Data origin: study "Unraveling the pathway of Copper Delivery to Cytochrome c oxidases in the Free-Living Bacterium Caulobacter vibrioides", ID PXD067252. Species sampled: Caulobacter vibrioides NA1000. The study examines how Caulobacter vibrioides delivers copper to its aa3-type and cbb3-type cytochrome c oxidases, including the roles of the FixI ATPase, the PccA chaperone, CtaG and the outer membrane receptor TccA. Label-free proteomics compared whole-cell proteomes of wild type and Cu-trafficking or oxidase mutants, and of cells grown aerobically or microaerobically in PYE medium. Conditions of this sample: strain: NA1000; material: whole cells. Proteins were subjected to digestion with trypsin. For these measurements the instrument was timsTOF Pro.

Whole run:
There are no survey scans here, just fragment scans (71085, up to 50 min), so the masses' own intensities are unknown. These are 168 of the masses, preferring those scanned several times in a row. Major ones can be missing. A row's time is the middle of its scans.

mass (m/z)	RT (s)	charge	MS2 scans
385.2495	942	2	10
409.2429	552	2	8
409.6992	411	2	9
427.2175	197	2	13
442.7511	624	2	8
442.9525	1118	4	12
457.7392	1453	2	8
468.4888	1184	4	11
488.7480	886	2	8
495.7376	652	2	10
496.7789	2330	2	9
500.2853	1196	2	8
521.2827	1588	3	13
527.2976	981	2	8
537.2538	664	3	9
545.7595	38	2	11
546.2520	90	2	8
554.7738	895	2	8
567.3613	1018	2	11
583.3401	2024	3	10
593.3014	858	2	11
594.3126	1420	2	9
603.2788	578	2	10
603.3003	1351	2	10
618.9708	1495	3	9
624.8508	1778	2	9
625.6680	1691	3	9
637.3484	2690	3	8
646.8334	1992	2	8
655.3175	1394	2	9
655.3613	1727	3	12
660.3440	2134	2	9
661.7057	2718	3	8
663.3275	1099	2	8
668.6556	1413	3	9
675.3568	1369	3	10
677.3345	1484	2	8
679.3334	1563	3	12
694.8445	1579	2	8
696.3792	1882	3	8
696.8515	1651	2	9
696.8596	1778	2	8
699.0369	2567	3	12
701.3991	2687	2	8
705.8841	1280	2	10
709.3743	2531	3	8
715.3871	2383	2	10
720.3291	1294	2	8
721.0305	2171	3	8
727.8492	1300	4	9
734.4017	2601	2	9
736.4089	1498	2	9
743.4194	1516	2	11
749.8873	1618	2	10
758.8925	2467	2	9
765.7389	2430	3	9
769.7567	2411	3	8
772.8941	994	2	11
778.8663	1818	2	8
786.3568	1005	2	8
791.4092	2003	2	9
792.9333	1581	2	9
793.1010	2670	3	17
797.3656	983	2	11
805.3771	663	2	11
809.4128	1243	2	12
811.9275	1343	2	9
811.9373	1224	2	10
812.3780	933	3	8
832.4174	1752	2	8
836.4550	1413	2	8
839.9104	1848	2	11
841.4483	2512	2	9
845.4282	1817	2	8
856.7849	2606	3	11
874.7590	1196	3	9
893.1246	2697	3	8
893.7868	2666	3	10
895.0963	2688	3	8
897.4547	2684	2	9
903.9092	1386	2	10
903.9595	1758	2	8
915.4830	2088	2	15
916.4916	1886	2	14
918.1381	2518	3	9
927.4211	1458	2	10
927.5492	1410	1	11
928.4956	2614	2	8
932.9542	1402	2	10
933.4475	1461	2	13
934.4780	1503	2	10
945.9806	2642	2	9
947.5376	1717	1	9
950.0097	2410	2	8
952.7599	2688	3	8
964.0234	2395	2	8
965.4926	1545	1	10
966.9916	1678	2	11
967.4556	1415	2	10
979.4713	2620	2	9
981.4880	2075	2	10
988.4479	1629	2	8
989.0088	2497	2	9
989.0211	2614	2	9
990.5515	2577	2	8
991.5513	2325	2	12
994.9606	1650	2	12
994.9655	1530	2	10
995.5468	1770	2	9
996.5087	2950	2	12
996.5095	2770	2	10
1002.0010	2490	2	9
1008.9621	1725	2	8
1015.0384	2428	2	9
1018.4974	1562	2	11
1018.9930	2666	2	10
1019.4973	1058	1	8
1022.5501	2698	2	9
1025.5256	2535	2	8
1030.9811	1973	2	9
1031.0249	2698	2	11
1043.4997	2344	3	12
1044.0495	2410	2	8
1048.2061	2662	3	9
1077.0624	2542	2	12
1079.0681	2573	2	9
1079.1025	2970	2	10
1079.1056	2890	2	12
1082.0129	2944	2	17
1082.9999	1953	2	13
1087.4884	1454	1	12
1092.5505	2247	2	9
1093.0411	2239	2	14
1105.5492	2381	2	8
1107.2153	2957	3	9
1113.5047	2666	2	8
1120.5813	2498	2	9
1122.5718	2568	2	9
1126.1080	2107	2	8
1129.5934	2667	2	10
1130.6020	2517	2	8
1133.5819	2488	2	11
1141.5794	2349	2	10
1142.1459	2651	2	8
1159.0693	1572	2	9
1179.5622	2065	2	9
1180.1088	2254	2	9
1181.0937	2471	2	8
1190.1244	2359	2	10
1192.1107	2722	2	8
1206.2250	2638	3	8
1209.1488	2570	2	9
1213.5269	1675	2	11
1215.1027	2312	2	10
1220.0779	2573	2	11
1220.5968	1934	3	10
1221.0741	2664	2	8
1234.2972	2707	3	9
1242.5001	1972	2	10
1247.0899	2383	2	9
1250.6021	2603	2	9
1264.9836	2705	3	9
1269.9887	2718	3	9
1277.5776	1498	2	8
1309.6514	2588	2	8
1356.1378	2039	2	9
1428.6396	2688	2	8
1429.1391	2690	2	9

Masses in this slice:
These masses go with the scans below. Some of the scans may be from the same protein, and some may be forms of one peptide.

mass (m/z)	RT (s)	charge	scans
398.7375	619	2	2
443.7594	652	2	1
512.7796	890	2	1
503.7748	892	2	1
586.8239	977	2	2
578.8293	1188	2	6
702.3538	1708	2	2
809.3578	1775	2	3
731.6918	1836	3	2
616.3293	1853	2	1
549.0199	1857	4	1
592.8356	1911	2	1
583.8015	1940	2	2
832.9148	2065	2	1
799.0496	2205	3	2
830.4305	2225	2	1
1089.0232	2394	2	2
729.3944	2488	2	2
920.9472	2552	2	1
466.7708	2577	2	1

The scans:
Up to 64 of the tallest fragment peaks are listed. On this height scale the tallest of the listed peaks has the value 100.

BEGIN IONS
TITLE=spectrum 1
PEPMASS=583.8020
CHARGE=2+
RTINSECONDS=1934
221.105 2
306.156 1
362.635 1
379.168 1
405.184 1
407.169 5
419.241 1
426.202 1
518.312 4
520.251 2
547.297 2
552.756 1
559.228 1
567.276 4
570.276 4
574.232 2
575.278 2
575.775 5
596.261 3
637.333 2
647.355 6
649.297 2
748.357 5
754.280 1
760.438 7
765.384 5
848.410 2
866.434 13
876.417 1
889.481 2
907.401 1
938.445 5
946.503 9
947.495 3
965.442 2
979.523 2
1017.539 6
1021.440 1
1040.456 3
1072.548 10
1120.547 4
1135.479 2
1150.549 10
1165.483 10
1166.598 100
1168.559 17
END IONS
Peptide: DHGPLKGSWLG (prob. 35%)
Protein: Putative membrane protein insertion efficiency factor (CCNA_00495, B8GZS6), if the peptide is right
Fragment matches: y6 (647.355) | y7 (760.438) | b4 (407.169) | b5 (520.251) | precursor-NH3++ (575.278) | precursor (1166.598)

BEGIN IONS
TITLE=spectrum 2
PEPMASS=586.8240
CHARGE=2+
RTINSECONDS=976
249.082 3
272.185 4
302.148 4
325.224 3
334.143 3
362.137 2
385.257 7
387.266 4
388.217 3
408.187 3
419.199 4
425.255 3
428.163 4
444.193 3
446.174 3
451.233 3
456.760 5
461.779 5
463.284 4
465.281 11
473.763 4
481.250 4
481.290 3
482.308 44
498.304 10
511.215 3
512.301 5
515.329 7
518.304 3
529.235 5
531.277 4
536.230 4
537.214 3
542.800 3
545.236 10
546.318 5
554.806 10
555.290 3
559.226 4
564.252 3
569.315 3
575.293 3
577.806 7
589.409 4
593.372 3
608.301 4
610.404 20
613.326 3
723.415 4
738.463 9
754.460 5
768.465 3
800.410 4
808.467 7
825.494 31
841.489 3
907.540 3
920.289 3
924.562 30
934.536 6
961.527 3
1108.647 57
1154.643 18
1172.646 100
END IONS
Peptide: TM[Oxidation]VSQKPPIR (prob. 99%)
Protein: Phenylalanine--tRNA ligase alpha subunit (pheS, B8H307)
Fragment matches: y3 (385.257) | y4 (482.308) | y5 (610.404) | y6 (738.463) | y7 (825.494) | y8 (924.562) | y4-NH3 (465.281) | y5-NH3 (593.372) | y7-NH3 (808.467) | y8-NH3 (907.540) | b5-H2O (545.236) | b9-CH4SO (934.536) | precursor (1172.646) | int M[Oxidation]VS (334.143)

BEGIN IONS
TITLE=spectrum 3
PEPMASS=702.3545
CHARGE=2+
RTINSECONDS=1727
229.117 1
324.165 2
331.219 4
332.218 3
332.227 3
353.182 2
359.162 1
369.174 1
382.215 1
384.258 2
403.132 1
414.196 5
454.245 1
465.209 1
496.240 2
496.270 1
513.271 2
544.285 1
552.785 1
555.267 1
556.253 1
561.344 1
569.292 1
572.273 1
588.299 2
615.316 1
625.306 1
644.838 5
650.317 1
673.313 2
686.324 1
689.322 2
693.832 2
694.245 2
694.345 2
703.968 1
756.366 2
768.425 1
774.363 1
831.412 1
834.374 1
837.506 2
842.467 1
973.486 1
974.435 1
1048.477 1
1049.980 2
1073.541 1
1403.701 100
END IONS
Peptide: DIANVTWASDRR (prob. 90%)
Protein: Acylamino-acid-releasing enzyme (CCNA_03839, A0A0H3CEH6)
Fragment matches: y2 (331.219) | y9++ (552.785) | y10++ (588.299) | y11++ (644.838) | b2 (229.117) | b4 (414.196) | b5 (513.271) | y8-NH3 (973.486) | b5-NH3 (496.240) | precursor-NH3++ (693.832) | precursor (1403.701)

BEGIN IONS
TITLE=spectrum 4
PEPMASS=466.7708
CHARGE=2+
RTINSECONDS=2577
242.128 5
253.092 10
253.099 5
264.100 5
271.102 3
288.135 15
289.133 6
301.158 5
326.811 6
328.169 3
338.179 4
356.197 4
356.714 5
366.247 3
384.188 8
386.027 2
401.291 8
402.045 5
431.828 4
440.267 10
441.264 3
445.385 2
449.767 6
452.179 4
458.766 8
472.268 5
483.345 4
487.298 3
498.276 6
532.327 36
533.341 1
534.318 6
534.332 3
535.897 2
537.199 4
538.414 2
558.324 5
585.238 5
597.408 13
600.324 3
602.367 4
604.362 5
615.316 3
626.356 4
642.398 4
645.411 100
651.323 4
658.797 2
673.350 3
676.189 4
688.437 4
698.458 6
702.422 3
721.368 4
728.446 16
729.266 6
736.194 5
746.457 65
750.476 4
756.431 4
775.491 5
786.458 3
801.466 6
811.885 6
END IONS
Peptide: WTLMILR (prob. 98%)
Protein: MarR-family transcriptional regulator (CCNA_00682, A0A0H3C5C3)
Fragment matches: y3 (401.291) | y4 (532.327) | y5 (645.411) | y6 (746.457) | b2 (288.135) | y6-H2O (728.446)

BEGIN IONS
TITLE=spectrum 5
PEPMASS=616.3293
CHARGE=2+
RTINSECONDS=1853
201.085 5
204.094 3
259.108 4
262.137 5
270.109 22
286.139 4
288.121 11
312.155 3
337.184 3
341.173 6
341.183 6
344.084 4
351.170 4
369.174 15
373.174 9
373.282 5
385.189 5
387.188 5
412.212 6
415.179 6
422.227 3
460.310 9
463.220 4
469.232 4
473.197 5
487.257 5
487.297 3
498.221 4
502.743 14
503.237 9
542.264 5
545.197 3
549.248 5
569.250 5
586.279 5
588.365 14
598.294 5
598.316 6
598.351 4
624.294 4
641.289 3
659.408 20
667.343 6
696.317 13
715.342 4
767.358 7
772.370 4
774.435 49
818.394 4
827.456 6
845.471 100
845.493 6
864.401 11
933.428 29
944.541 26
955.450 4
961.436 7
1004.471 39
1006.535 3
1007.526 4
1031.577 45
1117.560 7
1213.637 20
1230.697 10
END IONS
Peptide: AESVADAQSLIK (prob. 99%)
Protein: Single domain receiver protein CleA (cleA, A0A0H3C5X2)
Fragment matches: y3 (373.282) | y4 (460.310) | y5 (588.365) | y6 (659.408) | y7 (774.435) | y8 (845.471) | y9 (944.541) | y10 (1031.577) | b2 (201.085) | b3 (288.121) | b4 (387.188) | y8-H2O (827.456) | b3-H2O (270.109) | b4-H2O (369.174) | b10-NH3 (955.450) | int VAD (286.139) | int SVAD (373.174)

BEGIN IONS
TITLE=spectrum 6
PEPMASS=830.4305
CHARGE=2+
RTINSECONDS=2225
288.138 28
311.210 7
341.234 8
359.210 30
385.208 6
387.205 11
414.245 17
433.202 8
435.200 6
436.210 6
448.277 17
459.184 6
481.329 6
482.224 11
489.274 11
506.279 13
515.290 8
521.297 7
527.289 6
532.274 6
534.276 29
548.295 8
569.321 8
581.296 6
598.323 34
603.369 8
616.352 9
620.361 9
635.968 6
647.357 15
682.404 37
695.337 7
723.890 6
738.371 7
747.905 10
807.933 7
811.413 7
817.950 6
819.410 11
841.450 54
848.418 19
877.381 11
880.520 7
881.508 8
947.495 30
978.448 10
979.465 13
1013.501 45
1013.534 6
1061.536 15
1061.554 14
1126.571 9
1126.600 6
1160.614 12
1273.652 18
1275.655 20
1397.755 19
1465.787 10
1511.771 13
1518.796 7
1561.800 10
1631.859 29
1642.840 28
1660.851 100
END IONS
Peptide: VMGVFIGDPQTTPAAR (prob. 99%)
Protein: Guanylate cyclase (CCNA_02786, A0A0H3CBG6)
Fragment matches: y4 (414.245) | y5 (515.290) | y6 (616.352) | y8 (841.450) | y10 (1013.501) | y11 (1126.571) | y12 (1273.652) | b3 (288.138) | b4 (387.205) | b5 (534.276) | b6 (647.357) | b8 (819.410) | y6-H2O (598.323) | a4 (359.210) | a5 (506.279)
Likely also present: LAEANVNVDMIVQSR, 2+, precursor 829.93. Ions: b4 (385.208) | y4 (489.274) | y8 (947.495) | y9 (1061.536) | y10 (1160.614)

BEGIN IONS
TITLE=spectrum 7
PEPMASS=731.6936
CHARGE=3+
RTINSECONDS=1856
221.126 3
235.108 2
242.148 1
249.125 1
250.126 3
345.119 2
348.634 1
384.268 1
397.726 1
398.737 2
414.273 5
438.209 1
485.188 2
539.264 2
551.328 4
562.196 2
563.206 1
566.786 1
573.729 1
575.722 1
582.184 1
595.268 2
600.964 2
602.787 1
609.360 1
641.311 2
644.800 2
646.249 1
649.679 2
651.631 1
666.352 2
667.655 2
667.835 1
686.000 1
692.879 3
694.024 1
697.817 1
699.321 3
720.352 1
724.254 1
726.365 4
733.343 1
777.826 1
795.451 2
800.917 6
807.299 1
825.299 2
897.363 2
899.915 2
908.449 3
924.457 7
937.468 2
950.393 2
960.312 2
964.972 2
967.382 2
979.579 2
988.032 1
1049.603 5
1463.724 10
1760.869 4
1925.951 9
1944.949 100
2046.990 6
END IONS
Peptide: FTPSC[Carbamidomethyl]SEYTAAALKDHGPLK (prob. 99%)
Protein: Putative membrane protein insertion efficiency factor (CCNA_00495, B8GZS6)
Fragment matches: y4 (414.273) | y5 (551.328) | y6 (666.352) | y7++ (397.726) | y10 (1049.603) | y13++ (692.879) | y15++ (800.917) | y16 (1760.869) | y17++ (924.457) | y18 (1944.949) | b2 (249.125) | b19 (2046.990) | a2 (221.126) | int KDHG (438.209)

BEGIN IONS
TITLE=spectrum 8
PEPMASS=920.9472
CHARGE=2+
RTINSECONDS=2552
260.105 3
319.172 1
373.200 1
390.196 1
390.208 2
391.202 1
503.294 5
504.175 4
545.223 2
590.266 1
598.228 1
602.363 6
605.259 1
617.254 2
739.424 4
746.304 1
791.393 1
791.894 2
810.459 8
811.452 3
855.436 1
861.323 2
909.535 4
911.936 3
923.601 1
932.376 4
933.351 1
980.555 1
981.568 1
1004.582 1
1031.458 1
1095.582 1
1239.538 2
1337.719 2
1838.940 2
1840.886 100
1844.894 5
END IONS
Peptide: MQEDLEDAVAHVLASGR (prob. 99%)
Protein: Acylamino-acid-releasing enzyme (CCNA_03839, A0A0H3CEH6)
Fragment matches: y3 (319.172) | y4 (390.208) | y5 (503.294) | y6 (602.363) | y7 (739.424) | y8 (810.459) | y9 (909.535) | y10 (980.555) | y11 (1095.582) | y13 (1337.719) | y15++ (791.393) | y16++ (855.436) | b2 (260.105) | b4 (504.175) | b5 (617.254) | b6 (746.304) | b7 (861.323) | b8 (932.376) | b11 (1239.538) | precursor-H2O++ (911.936) | precursor (1840.886) | y15++ iso1 (791.894)

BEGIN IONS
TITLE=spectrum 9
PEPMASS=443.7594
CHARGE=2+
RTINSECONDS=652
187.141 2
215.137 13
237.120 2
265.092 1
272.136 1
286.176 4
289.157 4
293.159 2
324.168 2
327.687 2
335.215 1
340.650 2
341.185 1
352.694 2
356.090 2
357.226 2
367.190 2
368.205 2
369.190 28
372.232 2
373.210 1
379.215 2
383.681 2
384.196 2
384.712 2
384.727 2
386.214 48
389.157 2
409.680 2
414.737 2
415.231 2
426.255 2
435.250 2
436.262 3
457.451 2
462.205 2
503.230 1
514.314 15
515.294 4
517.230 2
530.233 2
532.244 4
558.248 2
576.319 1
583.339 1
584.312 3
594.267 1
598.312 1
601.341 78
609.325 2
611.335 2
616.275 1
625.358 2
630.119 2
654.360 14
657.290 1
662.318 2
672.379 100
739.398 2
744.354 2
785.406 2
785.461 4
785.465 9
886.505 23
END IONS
Peptide: TLASKPNR (prob. 99%)
Protein: Acylamino-acid-releasing enzyme (CCNA_03839, A0A0H3CEH6)
Fragment matches: y3 (386.214) | y4 (514.314) | y5 (601.341) | y6 (672.379) | y7 (785.461) | b2 (215.137) | b3 (286.176) | b4 (373.210) | y2-NH3 (272.136) | y3-H2O (368.205) | y3-NH3 (369.190) | y5-NH3 (584.312) | y6-H2O++ (327.687) | a2 (187.141) | precursor (886.505)

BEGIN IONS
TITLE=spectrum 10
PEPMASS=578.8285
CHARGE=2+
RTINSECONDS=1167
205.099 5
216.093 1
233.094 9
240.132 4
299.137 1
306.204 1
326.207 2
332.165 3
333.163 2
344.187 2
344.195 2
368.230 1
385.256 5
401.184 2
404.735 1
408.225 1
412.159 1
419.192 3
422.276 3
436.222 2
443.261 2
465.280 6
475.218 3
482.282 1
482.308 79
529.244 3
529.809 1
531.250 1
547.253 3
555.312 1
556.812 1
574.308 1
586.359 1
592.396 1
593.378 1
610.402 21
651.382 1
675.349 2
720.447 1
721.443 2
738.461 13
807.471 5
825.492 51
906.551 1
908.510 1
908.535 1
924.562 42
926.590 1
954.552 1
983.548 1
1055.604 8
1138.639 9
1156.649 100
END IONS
Against scan 2, the neutral mass is about 15.99 Da lighter. The peaks in common include scan 2's y3, y4, y5, y6, y7 and y8.
Peptide: TMVSQKPPIR (prob. 99%)
Protein: Phenylalanine--tRNA ligase alpha subunit (pheS, B8H307)
Fragment matches: y3 (385.256) | y4 (482.308) | y5 (610.402) | y6 (738.461) | y7 (825.492) | y8 (924.562) | y9 (1055.604) | b2 (233.094) | b3 (332.165) | b4 (419.192) | b5 (547.253) | b6 (675.349) | y3-NH3 (368.230) | y4-NH3 (465.280) | y5-NH3 (593.378) | y6-NH3 (721.443) | y7-NH3++ (404.735) | y8-H2O (906.551) | b4-H2O (401.184) | b5-H2O (529.244) | a2 (205.099) | precursor (1156.649) | int SQK (344.195) | int VSQK (443.261)

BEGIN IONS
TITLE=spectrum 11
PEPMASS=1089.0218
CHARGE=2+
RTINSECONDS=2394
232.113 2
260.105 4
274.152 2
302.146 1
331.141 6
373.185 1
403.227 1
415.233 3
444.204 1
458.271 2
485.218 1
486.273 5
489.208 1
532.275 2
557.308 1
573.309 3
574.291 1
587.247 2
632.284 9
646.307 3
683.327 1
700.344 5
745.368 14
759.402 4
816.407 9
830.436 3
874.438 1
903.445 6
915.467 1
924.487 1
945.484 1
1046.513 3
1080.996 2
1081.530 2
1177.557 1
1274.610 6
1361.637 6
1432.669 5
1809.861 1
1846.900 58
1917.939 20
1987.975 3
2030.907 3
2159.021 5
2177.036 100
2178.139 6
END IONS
Peptide: no confident match

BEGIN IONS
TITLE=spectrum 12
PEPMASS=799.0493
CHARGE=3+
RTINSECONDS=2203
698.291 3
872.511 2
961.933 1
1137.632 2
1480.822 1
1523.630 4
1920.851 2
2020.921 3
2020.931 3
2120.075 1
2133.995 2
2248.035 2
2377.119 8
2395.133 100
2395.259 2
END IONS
Peptide: C[Carbamidomethyl]DNDATHTPVFHQVEGLVIDK (prob. 90%)
Protein: Phenylalanine--tRNA ligase alpha subunit (pheS, B8H307)
Fragment matches: y8 (872.511) | y10 (1137.632) | y13 (1480.822) | y19 (2120.075) | b12++ (698.291) | b13 (1523.630) | b18 (2020.921) | b19 (2133.995) | precursor (2395.133)

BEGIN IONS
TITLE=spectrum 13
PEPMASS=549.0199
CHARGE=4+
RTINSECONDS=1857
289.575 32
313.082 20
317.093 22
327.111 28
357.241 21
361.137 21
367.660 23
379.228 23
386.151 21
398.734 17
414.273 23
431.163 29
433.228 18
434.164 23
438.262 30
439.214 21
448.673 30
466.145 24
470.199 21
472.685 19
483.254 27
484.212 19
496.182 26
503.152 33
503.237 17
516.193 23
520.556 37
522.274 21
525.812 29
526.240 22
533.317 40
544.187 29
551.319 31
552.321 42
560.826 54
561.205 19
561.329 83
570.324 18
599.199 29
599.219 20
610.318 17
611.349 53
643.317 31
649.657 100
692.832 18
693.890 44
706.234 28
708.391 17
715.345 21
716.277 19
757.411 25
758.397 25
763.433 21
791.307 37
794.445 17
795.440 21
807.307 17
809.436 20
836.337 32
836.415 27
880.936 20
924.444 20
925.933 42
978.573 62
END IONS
Same neutral mass as scan 7, at another charge and at about the same time. Recurring here: that scan's y4, y5 and y17++.
Peptide: FTPSC[Carbamidomethyl]SEYTAAALKDHGPLK (prob. 90%)
Protein: Putative membrane protein insertion efficiency factor (CCNA_00495, B8GZS6)
Fragment matches: y4 (414.273) | y5 (551.319) | y7 (794.445) | y9 (978.573) | y11++ (560.826) | y12++ (611.349) | y14++ (757.411) | y16++ (880.936) | y17++ (924.444) | y11-NH3++ (552.321) | b7-H2O (791.307)

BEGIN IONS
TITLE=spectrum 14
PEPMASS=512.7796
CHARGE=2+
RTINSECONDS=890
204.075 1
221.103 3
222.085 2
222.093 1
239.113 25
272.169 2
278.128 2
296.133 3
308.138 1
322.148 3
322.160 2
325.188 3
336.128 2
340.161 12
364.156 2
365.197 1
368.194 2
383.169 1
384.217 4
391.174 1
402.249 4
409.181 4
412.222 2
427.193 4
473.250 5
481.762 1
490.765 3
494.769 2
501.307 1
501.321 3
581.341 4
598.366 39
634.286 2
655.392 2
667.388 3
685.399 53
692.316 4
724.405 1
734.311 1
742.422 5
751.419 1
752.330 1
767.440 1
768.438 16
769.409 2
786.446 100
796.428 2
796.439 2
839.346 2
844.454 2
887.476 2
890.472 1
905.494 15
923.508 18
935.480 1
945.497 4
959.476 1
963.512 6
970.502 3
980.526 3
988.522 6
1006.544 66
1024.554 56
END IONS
Peptide: THTSPVQVR (prob. 99%)
Protein: Phenylalanine--tRNA ligase alpha subunit (pheS, B8H307)
Fragment matches: y3 (402.249) | y5 (598.366) | y6 (685.399) | y7 (786.446) | y8 (923.508) | b2 (239.113) | b3 (340.161) | b4 (427.193) | y5-NH3 (581.341) | y6-H2O (667.388) | y7-H2O (768.438) | y8-H2O (905.494) | b2-H2O (221.103) | b3-H2O (322.148) | b4-H2O (409.181) | precursor (1024.554) | int PVQ (325.188) | int SPVQ (412.222)

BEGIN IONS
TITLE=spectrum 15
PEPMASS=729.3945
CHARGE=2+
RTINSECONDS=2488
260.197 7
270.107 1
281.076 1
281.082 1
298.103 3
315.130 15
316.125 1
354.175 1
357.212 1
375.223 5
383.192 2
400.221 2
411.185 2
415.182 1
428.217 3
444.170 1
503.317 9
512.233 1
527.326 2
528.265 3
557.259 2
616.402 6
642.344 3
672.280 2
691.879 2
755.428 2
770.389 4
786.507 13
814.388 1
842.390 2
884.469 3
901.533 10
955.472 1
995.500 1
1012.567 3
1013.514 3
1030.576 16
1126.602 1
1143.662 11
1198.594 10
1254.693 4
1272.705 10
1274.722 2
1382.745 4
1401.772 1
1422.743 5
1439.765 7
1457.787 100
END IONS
Peptide: GGAELAM[Oxidation]IPARDLK (prob. 35%); GGALEAM[Oxidation]IPARDLK (prob. 20%)
The peaks leave doubt about the order of one residue pair.
Fragment matches, taking the likeliest candidate: y2 (260.197) | y3 (375.223) | y9 (1030.576) | y10 (1143.662) | y11 (1272.705) | b4 (315.130) | b5 (428.217) | b12 (1198.594) | y3-H2O (357.212) | y9-H2O (1012.567) | y11-H2O (1254.693) | y13-H2O (1382.745) | y13-H2O++ (691.879) | a5 (400.221) | precursor (1457.787)

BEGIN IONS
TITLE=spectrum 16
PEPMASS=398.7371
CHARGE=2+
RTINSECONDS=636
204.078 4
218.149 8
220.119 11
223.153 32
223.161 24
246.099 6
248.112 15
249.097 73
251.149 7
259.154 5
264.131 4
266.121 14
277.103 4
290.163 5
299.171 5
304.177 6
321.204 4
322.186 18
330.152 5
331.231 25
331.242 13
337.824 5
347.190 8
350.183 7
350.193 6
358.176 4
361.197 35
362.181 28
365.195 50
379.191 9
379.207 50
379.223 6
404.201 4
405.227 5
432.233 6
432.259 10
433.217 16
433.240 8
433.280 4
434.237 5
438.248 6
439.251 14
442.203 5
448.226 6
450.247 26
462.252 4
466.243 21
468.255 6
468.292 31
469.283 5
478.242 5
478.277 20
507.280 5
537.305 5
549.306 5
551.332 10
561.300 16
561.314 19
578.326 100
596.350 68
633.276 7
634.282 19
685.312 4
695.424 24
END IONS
Peptide: TVQHIAK (prob. 98%)
Protein: Acylamino-acid-releasing enzyme (CCNA_03839, A0A0H3CEH6)
Fragment matches: y2 (218.149) | y3 (331.231) | y4 (468.292) | y5 (596.350) | y6 (695.424) | b4 (466.243) | b5++ (290.163) | b4-H2O (448.226) | b5-H2O (561.314) | a4 (438.248) | int HIA (322.186) | int VQH (365.195) | int QHI (379.207) | int QHIA (450.247) | int VQHI (478.277)

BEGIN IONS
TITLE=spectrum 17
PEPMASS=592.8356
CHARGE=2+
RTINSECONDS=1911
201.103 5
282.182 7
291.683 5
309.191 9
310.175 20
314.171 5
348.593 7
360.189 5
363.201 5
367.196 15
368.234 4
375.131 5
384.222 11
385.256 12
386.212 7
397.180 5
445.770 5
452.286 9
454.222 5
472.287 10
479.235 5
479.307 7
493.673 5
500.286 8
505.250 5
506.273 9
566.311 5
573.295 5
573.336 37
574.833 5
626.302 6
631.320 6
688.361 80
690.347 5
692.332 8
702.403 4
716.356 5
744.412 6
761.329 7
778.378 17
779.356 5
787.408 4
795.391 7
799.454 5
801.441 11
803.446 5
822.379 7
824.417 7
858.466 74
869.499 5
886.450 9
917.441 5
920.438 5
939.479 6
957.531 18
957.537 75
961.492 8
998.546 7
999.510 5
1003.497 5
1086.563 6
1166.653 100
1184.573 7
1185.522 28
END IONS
Peptide: QVVGIDTSPIR (prob. 99%)
Protein: Guanylate cyclase (CCNA_02786, A0A0H3CBG6)
Fragment matches: y3 (385.256) | y4 (472.287) | y5 (573.336) | y6 (688.361) | y7 (801.441) | y8 (858.466) | y9 (957.537) | b4 (384.222) | y3-NH3 (368.234) | b3-H2O (309.191) | b3-NH3 (310.175) | b4-NH3 (367.196)

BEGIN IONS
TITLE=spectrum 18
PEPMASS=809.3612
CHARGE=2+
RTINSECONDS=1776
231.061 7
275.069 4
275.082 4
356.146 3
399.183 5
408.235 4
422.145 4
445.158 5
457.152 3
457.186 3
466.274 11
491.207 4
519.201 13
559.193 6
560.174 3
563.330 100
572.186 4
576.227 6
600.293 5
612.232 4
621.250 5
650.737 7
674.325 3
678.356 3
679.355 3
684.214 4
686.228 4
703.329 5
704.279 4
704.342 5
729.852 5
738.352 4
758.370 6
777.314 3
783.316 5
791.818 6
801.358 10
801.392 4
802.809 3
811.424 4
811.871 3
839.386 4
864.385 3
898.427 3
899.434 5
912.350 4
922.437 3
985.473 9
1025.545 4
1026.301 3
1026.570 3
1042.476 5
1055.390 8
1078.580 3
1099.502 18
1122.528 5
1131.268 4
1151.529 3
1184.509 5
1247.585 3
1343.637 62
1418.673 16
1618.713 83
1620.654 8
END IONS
Peptide: C[Carbamidomethyl]NPFGGSGYDPPPPR (prob. 99%)
Protein: Putative membrane protein insertion efficiency factor (CCNA_00495, B8GZS6)
Fragment matches: y4 (466.274) | y5 (563.330) | y6 (678.356) | y8 (898.427) | y9 (985.473) | y10 (1042.476) | y11 (1099.502) | y13 (1343.637) | b2 (275.082) | b4 (519.201) | b5 (576.227) | b8 (777.314) | b10 (1055.390) | b5-NH3 (559.193) | a4 (491.207)

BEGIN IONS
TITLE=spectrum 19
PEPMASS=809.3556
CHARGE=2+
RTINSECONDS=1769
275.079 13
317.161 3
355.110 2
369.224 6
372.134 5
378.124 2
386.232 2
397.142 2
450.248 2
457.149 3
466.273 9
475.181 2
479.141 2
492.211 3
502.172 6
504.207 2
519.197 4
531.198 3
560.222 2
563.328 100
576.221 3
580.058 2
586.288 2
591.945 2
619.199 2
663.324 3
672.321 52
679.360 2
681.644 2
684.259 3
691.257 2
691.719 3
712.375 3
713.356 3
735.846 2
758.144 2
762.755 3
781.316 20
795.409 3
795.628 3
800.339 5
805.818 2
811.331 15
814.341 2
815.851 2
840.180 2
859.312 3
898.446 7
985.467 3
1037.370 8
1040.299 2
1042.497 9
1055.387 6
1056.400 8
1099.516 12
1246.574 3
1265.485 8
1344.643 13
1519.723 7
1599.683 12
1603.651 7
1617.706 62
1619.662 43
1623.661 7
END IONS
Same precursor as scan 18 and at about the same time. Shared peaks include that scan's b5, b10, y4, y5, y8, y9, y10 and y11.
Peptide: C[Carbamidomethyl]NPFGGSGYDPPPPR (prob. 99%)
Protein: Putative membrane protein insertion efficiency factor (CCNA_00495, B8GZS6)
Fragment matches: y3 (369.224) | y4 (466.273) | y5 (563.328) | y8 (898.446) | y9 (985.467) | y10 (1042.497) | y11 (1099.516) | y12 (1246.574) | y13++ (672.321) | b2 (275.079) | b3 (372.134) | b4 (519.197) | b5 (576.221) | b10 (1055.387) | y13-H2O++ (663.324) | b3-NH3 (355.110) | b4-NH3 (502.172) | b10-H2O (1037.370) | precursor-H2O++ (800.339) | precursor (1617.706)

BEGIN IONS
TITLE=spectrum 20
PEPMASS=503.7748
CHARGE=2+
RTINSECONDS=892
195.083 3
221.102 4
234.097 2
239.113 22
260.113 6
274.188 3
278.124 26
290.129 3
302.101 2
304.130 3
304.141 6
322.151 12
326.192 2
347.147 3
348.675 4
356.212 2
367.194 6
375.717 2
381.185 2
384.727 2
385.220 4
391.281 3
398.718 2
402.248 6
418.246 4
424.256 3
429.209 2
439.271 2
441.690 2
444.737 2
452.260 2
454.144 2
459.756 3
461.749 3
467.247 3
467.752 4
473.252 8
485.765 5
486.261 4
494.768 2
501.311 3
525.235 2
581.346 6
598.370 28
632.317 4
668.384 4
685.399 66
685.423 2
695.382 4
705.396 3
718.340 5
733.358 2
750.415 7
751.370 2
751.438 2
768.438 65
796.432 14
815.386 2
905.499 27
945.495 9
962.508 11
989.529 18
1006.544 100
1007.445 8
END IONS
Relative to scan 14, the neutral mass is about 18.01 Da lighter. Shared peaks include that scan's b2, y3, y5 and y6. Shifted by that mass: scan 14's b3 to 322.151, y7 to 768.438, y8 to 905.499.
Peptide: THT[Dehydrated]SPVQVR (prob. 90%)
Protein: Phenylalanine--tRNA ligase alpha subunit (pheS, B8H307)
Fragment matches: y2 (274.188) | y3 (402.248) | y4 (501.311) | y5 (598.370) | y6 (685.399) | y7 (768.438) | y7++ (384.727) | y8 (905.499) | b2 (239.113) | b3 (322.151) | b7 (733.358) | y3-NH3 (385.220) | y5-NH3 (581.346) | y6-NH3 (668.384) | y7-H2O (750.415) | y7-H2O++ (375.717) | y8-NH3++ (444.737) | b2-H2O (221.102) | b3-H2O (304.141) | precursor-H2O++ (494.768) | precursor (1006.544) | int PVQV (424.256)

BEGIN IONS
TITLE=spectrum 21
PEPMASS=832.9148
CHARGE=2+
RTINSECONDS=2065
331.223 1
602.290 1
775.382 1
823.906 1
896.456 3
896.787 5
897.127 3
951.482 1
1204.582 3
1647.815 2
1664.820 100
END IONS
Peptide: AFIEC[Carbamidomethyl]PTFVGPDRR (prob. 60%)
Protein: Single domain receiver protein CleA (cleA, A0A0H3C5X2), if the peptide is right
Fragment matches: y2 (331.223) | y10 (1204.582) | precursor-H2O++ (823.906) | precursor (1664.820)

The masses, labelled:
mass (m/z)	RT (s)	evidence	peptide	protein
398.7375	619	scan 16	TVQHIAK	Acylamino-acid-releasing enzyme (A0A0H3CEH6)
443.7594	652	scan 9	TLASKPNR	Acylamino-acid-releasing enzyme (A0A0H3CEH6)
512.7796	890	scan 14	THTSPVQVR	pheS
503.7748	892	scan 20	THT[Dehydrated]SPVQVR	pheS
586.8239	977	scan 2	TM[Oxidation]VSQKPPIR	pheS
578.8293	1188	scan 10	TMVSQKPPIR	pheS
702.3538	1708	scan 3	DIANVTWASDRR	Acylamino-acid-releasing enzyme (A0A0H3CEH6)
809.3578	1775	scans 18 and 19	C[Carbamidomethyl]NPFGGSGYDPPPPR	CCNA_00495
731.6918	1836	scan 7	FTPSC[Carbamidomethyl]SEYTAAALKDHGPLK	CCNA_00495
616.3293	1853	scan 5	AESVADAQSLIK	cleA
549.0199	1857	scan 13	FTPSC[Carbamidomethyl]SEYTAAALKDHGPLK	CCNA_00495
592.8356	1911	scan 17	QVVGIDTSPIR	Guanylate cyclase (A0A0H3CBG6)
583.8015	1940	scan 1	DHGPLKGSWLG (only a guess)	CCNA_00495, if the peptide is right
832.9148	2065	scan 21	AFIEC[Carbamidomethyl]PTFVGPDRR (uncertain)	cleA, if the peptide is right
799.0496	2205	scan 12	C[Carbamidomethyl]DNDATHTPVFHQVEGLVIDK	pheS
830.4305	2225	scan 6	VMGVFIGDPQTTPAAR	Guanylate cyclase (A0A0H3CBG6)
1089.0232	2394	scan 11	unknown	-
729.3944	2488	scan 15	GGAELAM[Oxidation]IPARDLK (only a guess)	-
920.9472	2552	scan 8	MQEDLEDAVAHVLASGR	Acylamino-acid-releasing enzyme (A0A0H3CEH6)
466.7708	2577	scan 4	WTLMILR	MarR-family transcriptional regulator (A0A0H3C5C3)

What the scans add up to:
- Scans 2, 10, 12, 14 and 20: 3 peptides of Phenylalanine--tRNA ligase alpha subunit (pheS, B8H307). These scans cover residues 173-191 and 201-221 of its 357 residues.
- Scans 3, 8, 9 and 16: 4 peptides of Acylamino-acid-releasing enzyme (CCNA_03839, A0A0H3CEH6). These scans cover residues 91-102, 301-308, 495-511 and 658-664 of its 667 residues.
- Scans 6 and 17: 2 peptides of Guanylate cyclase (CCNA_02786, A0A0H3CBG6). These scans cover residues 97-112 and 142-152 of its 233 residues.
- Scans 7, 13, 18 and 19: 2 peptides of Putative membrane protein insertion efficiency factor (CCNA_00495, B8GZS6). These scans cover residues 29-48 and 60-74 of its 84 residues. Scan 1 may belong here too.